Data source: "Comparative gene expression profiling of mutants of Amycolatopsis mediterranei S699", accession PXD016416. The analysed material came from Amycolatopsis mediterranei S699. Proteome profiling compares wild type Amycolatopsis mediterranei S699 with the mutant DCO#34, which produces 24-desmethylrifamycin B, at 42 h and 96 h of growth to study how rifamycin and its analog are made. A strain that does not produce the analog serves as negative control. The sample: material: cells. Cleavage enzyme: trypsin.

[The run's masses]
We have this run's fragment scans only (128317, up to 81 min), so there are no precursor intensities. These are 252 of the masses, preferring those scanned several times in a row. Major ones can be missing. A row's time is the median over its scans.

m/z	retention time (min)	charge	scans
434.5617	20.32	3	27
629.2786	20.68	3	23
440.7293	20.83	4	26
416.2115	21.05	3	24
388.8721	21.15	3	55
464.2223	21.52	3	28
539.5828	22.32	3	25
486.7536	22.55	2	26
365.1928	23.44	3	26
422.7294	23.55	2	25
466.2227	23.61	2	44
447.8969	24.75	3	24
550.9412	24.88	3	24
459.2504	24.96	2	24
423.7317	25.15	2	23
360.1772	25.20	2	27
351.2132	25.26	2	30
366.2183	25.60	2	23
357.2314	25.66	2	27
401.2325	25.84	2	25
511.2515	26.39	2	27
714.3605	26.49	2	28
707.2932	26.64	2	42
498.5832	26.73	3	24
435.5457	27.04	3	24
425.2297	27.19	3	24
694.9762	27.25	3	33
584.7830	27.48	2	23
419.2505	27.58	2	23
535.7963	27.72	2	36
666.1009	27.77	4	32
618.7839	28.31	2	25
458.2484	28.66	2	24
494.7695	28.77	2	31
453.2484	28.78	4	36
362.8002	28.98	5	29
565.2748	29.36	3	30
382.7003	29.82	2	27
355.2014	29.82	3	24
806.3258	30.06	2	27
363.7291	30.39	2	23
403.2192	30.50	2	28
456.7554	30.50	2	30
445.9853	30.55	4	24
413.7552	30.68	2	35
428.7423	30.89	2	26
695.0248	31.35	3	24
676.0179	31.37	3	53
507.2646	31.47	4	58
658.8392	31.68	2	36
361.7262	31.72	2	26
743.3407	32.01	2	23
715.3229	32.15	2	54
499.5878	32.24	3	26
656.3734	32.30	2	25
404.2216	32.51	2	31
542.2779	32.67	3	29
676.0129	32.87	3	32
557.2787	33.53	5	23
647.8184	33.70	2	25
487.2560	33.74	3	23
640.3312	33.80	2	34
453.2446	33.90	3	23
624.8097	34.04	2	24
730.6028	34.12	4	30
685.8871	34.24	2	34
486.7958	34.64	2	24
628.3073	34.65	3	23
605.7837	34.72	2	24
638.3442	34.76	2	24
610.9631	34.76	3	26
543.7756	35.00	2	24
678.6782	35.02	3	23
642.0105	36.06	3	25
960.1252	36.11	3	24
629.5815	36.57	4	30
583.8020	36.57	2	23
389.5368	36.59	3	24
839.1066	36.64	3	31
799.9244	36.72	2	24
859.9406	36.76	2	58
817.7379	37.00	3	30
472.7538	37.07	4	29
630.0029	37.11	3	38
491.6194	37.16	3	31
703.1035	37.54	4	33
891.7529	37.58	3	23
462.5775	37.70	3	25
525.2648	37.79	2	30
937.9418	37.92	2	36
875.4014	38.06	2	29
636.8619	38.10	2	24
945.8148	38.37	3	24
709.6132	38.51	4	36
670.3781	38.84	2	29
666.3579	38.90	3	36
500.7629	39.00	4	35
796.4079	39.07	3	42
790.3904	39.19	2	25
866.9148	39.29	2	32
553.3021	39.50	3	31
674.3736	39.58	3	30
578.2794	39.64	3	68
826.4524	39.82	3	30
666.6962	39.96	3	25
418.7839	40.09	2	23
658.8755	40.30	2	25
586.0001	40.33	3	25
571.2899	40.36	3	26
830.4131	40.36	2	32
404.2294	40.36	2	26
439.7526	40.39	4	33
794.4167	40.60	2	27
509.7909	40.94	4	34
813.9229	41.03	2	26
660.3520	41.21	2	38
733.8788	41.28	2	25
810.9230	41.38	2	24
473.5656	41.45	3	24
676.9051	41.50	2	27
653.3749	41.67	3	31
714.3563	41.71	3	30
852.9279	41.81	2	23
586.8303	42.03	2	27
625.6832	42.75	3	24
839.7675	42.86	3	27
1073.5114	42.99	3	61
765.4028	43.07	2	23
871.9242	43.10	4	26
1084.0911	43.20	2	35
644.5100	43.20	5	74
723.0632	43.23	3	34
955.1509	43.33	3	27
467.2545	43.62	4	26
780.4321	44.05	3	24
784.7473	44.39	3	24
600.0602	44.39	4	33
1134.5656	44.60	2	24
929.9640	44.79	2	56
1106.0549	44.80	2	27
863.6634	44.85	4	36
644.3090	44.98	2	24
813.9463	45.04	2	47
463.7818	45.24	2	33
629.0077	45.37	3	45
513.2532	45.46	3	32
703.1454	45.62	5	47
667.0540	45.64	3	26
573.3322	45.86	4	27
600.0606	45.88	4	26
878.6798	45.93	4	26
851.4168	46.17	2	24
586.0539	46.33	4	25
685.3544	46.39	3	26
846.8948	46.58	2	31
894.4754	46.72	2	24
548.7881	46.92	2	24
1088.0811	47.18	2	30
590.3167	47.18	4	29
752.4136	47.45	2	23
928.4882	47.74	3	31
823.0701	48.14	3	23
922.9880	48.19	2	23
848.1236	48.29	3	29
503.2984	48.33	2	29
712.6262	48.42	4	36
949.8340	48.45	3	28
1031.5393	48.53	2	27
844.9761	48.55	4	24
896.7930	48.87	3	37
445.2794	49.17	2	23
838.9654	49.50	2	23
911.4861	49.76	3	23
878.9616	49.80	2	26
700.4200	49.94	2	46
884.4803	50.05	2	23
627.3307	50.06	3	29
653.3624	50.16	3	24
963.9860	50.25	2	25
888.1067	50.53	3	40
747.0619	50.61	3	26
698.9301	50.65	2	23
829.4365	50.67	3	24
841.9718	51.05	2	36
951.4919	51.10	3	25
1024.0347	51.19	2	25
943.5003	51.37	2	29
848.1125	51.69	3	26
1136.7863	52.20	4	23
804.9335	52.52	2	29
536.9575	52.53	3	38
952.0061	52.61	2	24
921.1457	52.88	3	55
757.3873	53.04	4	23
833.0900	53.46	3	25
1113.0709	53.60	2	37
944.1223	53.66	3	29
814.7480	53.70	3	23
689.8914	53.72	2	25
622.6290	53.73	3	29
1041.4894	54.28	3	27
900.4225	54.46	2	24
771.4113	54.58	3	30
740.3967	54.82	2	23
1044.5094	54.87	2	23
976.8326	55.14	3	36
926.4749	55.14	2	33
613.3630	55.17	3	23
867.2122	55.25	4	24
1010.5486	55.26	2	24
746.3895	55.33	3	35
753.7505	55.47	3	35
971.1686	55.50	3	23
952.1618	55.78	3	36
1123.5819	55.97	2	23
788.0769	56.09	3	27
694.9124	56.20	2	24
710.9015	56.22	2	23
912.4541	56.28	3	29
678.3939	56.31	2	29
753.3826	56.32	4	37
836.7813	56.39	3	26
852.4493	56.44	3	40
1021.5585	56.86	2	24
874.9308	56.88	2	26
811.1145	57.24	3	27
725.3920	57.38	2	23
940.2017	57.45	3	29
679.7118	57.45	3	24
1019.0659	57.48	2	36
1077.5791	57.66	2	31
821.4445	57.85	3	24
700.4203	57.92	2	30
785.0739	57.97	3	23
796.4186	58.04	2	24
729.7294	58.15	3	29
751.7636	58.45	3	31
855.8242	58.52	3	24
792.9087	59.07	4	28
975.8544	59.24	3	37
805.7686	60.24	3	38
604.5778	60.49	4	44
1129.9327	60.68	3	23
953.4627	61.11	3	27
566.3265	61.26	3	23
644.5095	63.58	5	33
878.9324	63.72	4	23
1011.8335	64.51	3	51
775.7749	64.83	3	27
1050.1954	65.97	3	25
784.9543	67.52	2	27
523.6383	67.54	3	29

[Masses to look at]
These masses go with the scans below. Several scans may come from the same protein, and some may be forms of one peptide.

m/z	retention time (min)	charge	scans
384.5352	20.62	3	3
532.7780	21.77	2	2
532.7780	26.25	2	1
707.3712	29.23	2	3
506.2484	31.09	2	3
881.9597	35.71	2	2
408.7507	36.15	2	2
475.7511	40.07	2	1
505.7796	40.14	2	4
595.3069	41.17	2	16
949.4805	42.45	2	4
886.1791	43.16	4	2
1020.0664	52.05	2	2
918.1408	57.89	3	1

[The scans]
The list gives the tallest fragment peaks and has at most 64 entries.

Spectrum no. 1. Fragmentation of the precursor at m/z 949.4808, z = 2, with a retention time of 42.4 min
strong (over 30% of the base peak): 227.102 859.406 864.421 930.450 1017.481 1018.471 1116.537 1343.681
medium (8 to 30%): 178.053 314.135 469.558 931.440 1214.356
Possible sequences:
1. AVPESAGGLVSAPEEELSR (0.90)
Fragment matches: int PE 227.102 | int PES 314.135 | y7 859.406 | y17²⁺ 864.421 | y8 930.450 | y9 1017.481 | y10 1116.537 | y13 1343.681

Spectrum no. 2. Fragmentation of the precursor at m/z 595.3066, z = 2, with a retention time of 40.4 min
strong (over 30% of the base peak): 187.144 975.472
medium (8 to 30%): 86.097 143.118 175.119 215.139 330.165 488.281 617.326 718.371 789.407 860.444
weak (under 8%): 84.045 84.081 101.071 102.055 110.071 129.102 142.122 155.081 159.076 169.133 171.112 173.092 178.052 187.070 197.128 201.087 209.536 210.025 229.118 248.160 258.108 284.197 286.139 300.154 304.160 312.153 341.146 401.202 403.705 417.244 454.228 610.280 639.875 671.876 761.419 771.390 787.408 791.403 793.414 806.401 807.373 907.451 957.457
Possible sequences:
1. TLDAATEAIER (0.99)
Fragment matches: immonium E-H2O 84.045 | immonium L/I 86.097 | immonium E 102.055 | int AT-H2O 155.081 | int DA-CO 159.076 | int AT 173.092 | y1 175.119 | int DA 187.070 | a2 187.144 | b2-H2O 197.128 | int EA 201.087 | b2 215.139 | int LD 229.118 | int DAA 258.108 | int LDA 300.154 | y2 304.160 | b3-H2O 312.153 | b3 330.165 | b4 401.202 | y3 417.244 | b5-H2O 454.228 | y4 488.281 | y5 617.326 | y6 718.371 | y7-H2O 771.390 | y7 789.407 | y8 860.444 | y9-H2O 957.457 | y9 975.472
Probable second peptide in the scan: AVITPVYENKG [z=2] - b2 171.112 | b3 284.197 | y5 610.280 | y7 806.401 | y8 907.451

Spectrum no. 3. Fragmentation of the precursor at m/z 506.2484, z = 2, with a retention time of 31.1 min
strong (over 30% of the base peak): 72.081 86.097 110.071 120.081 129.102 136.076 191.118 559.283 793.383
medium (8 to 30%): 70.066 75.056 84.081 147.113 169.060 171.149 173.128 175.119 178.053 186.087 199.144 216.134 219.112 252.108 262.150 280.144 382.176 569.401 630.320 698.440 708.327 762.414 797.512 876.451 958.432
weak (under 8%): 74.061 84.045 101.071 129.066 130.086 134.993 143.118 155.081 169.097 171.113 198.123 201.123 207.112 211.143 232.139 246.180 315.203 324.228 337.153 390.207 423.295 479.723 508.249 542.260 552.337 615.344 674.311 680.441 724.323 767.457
Possible sequences:
1. AFYAPAESR (0.99)
Fragment matches: immonium P 70.066 | immonium E-H2O 84.045 | immonium F 120.081 | immonium Y 136.076 | y1 175.119 | a2 191.118 | b2 219.112 | y2 262.150 | y5²⁺ 280.144 | b3 382.176 | y5-NH3 542.260 | y5 559.283 | y6 630.320 | y7 793.383

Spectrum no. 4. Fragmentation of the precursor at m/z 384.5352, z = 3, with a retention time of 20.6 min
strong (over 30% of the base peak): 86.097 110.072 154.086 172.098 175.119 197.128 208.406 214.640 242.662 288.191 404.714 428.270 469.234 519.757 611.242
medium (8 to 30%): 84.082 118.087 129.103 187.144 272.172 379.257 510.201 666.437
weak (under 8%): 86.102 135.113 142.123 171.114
Possible sequences:
1. LTEAGHDPRR (0.90)
Fragment matches: immonium L/I 86.097 | immonium H 110.072 | y1 175.119 | a2 187.144 | b2-H2O 197.128 | y3²⁺ 214.640 | y7²⁺ 404.714 | y3 428.270 | y8²⁺ 469.234 | y9²⁺ 519.757

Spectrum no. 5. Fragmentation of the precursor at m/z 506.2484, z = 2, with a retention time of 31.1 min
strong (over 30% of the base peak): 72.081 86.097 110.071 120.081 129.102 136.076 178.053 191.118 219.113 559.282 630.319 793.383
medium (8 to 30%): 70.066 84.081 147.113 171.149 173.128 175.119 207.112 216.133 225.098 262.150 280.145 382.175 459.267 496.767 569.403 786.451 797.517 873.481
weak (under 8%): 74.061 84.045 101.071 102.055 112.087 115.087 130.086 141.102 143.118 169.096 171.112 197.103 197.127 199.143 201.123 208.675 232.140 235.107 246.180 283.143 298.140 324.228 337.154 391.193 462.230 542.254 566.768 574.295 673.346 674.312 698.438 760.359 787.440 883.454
The same precursor as scan 3 and at about the same time. Recurring here: scan 3's b2, b3, y1, y2, y5, y5²⁺, y6 and y7.
Possible sequences:
1. AFYAPAESR (0.99)
Fragment matches: immonium P 70.066 | immonium E-H2O 84.045 | immonium E 102.055 | immonium R-NH3 112.087 | immonium F 120.081 | immonium Y 136.076 | int AP-CO 141.102 | int AP 169.096 | y1 175.119 | a2 191.118 | int YA-CO 207.112 | b2 219.113 | int YA 235.107 | y2 262.150 | y5²⁺ 280.145 | int PAE 298.140 | b3 382.175 | y3 391.193 | y4 462.230 | y5-NH3 542.254 | y5 559.282 | y6 630.319 | y7 793.383
Probable second peptide in the scan: HSLVDGLNR [z=2] - b2 225.098 | y4 459.267 | y5 574.295 | y7 786.451 | y8 873.481

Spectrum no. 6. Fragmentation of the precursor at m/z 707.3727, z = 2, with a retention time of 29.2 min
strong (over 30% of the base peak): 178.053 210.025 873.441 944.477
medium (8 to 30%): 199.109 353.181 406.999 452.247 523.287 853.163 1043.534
Possible sequences:
1. TPATVAPAASAAETR (0.90)
Fragment matches: b2 199.109 | y7²⁺ 353.181 | b5-H2O 452.247 | b6-H2O 523.287 | y9 873.441 | y10 944.477 | y11 1043.534

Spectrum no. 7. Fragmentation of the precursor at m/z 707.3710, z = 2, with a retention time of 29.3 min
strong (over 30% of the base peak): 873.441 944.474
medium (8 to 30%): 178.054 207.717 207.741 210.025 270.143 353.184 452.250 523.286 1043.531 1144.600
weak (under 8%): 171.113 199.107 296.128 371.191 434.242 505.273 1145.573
Same precursor as scan 6 and at about the same time. Recurring here: that scan's b2, y7²⁺, y9, y10 and y11.
Possible sequences:
1. TPATVAPAASAAETR (0.90)
Fragment matches: a2 171.113 | b2 199.107 | b3 270.143 | y7²⁺ 353.184 | b4 371.191 | b5-H2O 452.250 | b6-H2O 523.286 | y9 873.441 | y10 944.474 | y11 1043.531 | y12 1144.600

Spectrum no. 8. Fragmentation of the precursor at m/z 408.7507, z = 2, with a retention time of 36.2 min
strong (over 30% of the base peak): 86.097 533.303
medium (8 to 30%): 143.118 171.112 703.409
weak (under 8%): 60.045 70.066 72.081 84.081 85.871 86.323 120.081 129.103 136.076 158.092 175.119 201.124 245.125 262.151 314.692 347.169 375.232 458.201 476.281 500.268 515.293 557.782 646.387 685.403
Possible sequences:
1. LGLGTLSR (0.99)
Fragment matches: immonium S 60.045 | immonium L/I 86.097 | a2 143.118 | y1-NH3 158.092 | b2 171.112 | y1 175.119 | int LS 201.124 | y2-NH3 245.125 | y2 262.151 | y6-H2O²⁺ 314.692 | y3 375.232 | y4 476.281 | y5-H2O 515.293 | y5 533.303 | y6 646.387 | y7-H2O 685.403 | y7 703.409

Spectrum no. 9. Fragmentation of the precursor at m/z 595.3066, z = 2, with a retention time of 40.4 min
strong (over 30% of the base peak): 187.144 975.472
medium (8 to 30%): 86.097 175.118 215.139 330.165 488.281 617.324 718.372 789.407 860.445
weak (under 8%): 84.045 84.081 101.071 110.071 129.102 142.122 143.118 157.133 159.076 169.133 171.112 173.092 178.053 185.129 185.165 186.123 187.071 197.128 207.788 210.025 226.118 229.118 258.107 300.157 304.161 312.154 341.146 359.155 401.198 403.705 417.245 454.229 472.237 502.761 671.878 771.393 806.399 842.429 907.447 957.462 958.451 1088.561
The same precursor as scan 2 and at about the same time. Recurring here: that scan's y2, y3, y4, y5, y6, y7, y8 and y9.
Possible sequences:
1. TLDAATEAIER (0.99)
Fragment matches: immonium E-H2O 84.045 | immonium L/I 86.097 | int AI-CO 157.133 | int DA-CO 159.076 | int AT 173.092 | y1 175.118 | int AI 185.129 | int DA 187.071 | a2 187.144 | b2-H2O 197.128 | b2 215.139 | int LD 229.118 | int DAA 258.107 | y5-H2O²⁺ 300.157 | y2 304.161 | b3-H2O 312.154 | b3 330.165 | int DAAT 359.155 | b4 401.198 | y3 417.245 | b5-H2O 454.229 | b5 472.237 | y4 488.281 | y5 617.324 | y6 718.372 | y7-H2O 771.393 | y7 789.407 | y8-H2O 842.429 | y8 860.445 | y9-H2O 957.462 | y9-NH3 958.451 | y9 975.472 | y10 1088.561

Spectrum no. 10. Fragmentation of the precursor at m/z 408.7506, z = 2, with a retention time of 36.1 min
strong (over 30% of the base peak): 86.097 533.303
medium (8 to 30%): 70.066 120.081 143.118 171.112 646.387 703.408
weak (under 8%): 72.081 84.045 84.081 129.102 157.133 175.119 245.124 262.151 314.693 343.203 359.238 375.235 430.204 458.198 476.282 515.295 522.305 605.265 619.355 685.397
Same precursor as scan 8 and at about the same time. The peaks in common include that scan's b2, y1, y2, y3, y4, y5, y6 and y7.
Possible sequences:
1. LGLGTLSR (0.99)
Fragment matches: immonium L/I 86.097 | a2 143.118 | b2 171.112 | y1 175.119 | y2-NH3 245.124 | y2 262.151 | y6-H2O²⁺ 314.693 | y7-H2O²⁺ 343.203 | y3 375.235 | y4 476.282 | y5-H2O 515.295 | y5 533.303 | y6 646.387 | y7-H2O 685.397 | y7 703.408

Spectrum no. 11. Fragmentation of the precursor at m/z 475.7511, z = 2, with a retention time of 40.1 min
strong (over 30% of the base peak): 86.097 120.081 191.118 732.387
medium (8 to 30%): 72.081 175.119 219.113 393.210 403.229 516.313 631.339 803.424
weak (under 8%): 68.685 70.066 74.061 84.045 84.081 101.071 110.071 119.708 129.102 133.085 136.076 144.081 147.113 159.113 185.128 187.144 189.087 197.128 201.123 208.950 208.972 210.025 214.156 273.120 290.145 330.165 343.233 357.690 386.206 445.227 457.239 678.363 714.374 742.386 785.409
Possible sequences:
1. FATDLLDR (0.99)
Fragment matches: immonium T 74.061 | immonium L/I 86.097 | immonium F 120.081 | y1 175.119 | a2 191.118 | b2 219.113 | y2-NH3 273.120 | y2 290.145 | int TDL 330.165 | y6-H2O²⁺ 357.690 | y3-NH3 386.206 | y7-H2O²⁺ 393.210 | y3 403.229 | y4 516.313 | y5 631.339 | y6-H2O 714.374 | y6 732.387 | y7-H2O 785.409 | y7 803.424

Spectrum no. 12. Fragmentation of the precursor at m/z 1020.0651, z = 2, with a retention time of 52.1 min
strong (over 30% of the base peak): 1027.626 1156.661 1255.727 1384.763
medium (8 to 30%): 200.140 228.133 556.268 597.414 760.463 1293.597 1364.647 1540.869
Possible sequences:
1. NIAAEGVEVEPAVYPLVIR (0.99)
Fragment matches: a2 200.140 | b2 228.133 | b6 556.268 | y5 597.414 | y6 760.463 | y9 1027.626 | y10 1156.661 | y11 1255.727 | y12 1384.763 | y14 1540.869

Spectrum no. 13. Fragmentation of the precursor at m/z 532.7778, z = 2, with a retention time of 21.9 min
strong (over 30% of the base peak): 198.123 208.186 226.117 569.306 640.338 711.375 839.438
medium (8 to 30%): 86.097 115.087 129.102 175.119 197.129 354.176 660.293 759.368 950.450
Possible sequences:
1. PQQAAPAPER (0.99)
Fragment matches: y1 175.119 | a2 198.123 | b2 226.117 | b3 354.176 | y5 569.306 | y6 640.338 | y7 711.375 | y8 839.438

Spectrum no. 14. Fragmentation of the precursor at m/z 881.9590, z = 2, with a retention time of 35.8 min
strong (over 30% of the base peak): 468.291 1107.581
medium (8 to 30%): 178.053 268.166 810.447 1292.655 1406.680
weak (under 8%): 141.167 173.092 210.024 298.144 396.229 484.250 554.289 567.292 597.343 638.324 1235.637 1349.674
Possible sequences:
1. ATLAGGGGAPAEGGVEPPVR (0.90)
Fragment matches: b2 173.092 | b3-H2O 268.166 | b5-H2O 396.229 | y4 468.291 | y11²⁺ 554.289 | b8-H2O 567.292 | y5 597.343 | b9-H2O 638.324 | y8 810.447 | y11 1107.581 | y13 1235.637 | y14 1292.655 | y15 1349.674 | y16 1406.680

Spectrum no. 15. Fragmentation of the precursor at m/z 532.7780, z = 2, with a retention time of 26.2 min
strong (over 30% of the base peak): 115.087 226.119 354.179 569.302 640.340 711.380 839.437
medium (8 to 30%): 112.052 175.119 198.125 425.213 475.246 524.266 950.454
The same precursor as scan 13, but 4 min later. Shared peaks include that scan's b2, b3, y1, y5, y6, y7 and y8.
Possible sequences:
1. PQQAAPAPER (0.99)
Fragment matches: y1 175.119 | a2 198.125 | b2 226.119 | b3 354.179 | b4 425.213 | y9-H2O²⁺ 475.246 | p-NH3²⁺ 524.266 | y5 569.302 | y6 640.340 | y7 711.380 | y8 839.437

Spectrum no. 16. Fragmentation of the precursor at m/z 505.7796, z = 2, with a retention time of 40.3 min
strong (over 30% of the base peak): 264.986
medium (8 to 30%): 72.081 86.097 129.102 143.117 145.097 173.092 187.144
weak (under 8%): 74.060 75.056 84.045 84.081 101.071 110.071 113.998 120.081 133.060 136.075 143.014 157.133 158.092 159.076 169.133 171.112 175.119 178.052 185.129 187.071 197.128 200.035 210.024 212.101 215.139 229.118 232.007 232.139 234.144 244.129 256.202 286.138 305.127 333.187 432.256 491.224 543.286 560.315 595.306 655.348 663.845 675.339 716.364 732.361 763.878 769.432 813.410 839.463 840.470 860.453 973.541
Possible sequences:
1. TAALSYGLSK (0.90)
Fragment matches: a1 74.060 | immonium K-NH3 84.081 | immonium L/I 86.097 | y1-H2O 129.102 | immonium Y 136.075 | a2 145.097 | b2 173.092 | y2 234.144 | b3 244.129

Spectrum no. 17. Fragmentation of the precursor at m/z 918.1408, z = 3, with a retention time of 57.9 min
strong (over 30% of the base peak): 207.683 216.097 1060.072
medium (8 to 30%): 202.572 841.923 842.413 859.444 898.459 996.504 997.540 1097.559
Possible sequences:
1. TNSNTDPLLIGANETITHVNTQLER isolated at M+1 (0.90)
Fragment matches: b2 216.097 | y15²⁺ 841.923 | y7-NH3 842.413 | y7 859.444 | y16²⁺ 898.459 | y8 996.504 | y19²⁺ 1060.072 | y9 1097.559

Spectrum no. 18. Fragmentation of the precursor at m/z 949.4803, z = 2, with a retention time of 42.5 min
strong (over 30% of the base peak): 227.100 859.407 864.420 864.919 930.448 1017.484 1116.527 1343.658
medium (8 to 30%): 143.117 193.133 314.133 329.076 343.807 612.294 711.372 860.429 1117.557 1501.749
Same precursor as scan 1 and at about the same time. Shared peaks include that scan's y7, y8, y9, y10, y13 and y17²⁺.
Possible sequences:
1. AVPESAGGLVSAPEEELSR (0.90)
Fragment matches: a2 143.117 | int PE 227.100 | int PES 314.133 | b7 612.294 | y7 859.407 | y17²⁺ 864.420 | y17²⁺ 13C 864.919 | y8 930.448 | y9 1017.484 | y10 1116.527 | y13 1343.658 | y15 1501.749

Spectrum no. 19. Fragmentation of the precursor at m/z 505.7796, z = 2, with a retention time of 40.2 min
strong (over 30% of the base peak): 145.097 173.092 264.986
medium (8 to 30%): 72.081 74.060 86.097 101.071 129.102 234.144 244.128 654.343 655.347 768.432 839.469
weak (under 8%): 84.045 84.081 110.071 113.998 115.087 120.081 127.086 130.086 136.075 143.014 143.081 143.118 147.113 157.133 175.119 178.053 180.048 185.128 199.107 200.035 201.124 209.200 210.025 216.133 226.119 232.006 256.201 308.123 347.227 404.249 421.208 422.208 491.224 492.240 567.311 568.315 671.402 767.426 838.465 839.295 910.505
The same precursor as scan 16 and at about the same time. Shared peaks include scan 16's b2, b3 and y2.
Possible sequences:
1. TAALSYGLSK (0.99)
Fragment matches: a1 74.060 | immonium K-NH3 84.081 | immonium L/I 86.097 | int AA-CO 115.087 | y1-H2O 129.102 | y1-NH3 130.086 | immonium Y 136.075 | int AA 143.081 | a2 145.097 | y1 147.113 | int AL-CO 157.133 | b2 173.092 | int AL 185.128 | int LS 201.124 | a3 216.133 | b3-H2O 226.119 | y2 234.144 | b3 244.128 | int SYG 308.123 | y3 347.227 | y4 404.249 | int LSYG 421.208 | y5 567.311 | y6 654.343 | y7 767.426 | y8 838.465

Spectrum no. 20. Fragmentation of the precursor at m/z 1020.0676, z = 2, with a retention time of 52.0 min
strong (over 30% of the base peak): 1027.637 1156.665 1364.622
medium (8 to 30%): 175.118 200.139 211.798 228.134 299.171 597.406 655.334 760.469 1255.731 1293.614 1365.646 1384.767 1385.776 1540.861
The same precursor as scan 12 and at about the same time. Recurring here: that scan's b2, y5, y6, y9, y10, y11, y12 and y14.
Possible sequences:
1. NIAAEGVEVEPAVYPLVIR (0.99)
Fragment matches: y1 175.118 | a2 200.139 | b2 228.134 | b3 299.171 | y5 597.406 | b7 655.334 | y6 760.469 | y9 1027.637 | y10 1156.665 | y11 1255.731 | y12 1384.767 | y12 13C 1385.776 | y14 1540.861

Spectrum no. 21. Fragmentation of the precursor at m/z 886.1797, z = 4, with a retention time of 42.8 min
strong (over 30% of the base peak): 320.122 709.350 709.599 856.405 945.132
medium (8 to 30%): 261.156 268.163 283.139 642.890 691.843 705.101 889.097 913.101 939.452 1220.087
Possible sequences: none found

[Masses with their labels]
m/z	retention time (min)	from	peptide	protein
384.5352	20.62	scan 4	LTEAGHDPRR	dnaX
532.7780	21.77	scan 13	PQQAAPAPER	dnaX
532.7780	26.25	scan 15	PQQAAPAPER	dnaX
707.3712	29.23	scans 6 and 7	TPATVAPAASAAETR	dnaX
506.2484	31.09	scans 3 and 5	AFYAPAESR	dnaX
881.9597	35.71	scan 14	ATLAGGGGAPAEGGVEPPVR	dnaX
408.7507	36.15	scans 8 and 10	LGLGTLSR	dnaX
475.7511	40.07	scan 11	FATDLLDR	dnaX
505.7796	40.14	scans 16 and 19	TAALSYGLSK	Secreted protein (A0A9R0NVD0)
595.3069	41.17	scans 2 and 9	TLDAATEAIER	Secreted protein (A0A9R0NVD0)
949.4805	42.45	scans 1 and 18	AVPESAGGLVSAPEEELSR	dnaX
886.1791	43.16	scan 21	no label	-
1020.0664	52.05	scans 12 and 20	NIAAEGVEVEPAVYPLVIR	dnaX
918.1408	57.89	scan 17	TNSNTDPLLIGANETITHVNTQLER isolated at M+1	Secreted protein (A0A9R0NVD0)

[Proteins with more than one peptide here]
- Scans 1, 3, 4, 5, 6, 7, 8, 10, 11, 12, 13, 14, 15, 18 and 20: 9 peptides of DNA polymerase III subunit gamma/tau (dnaX, A0A9R0P7F1). These scans cover residues 112-120, 191-209, 273-290, 299-317, 325-332, 384-403, 473-487 and 630-639 of its 730 residues.
- Scans 2, 9, 16, 17 and 19: 3 peptides of Secreted protein (RAM_13785, A0A9R0NVD0). These scans cover residues 32-67 and 100-109 of its 128 residues.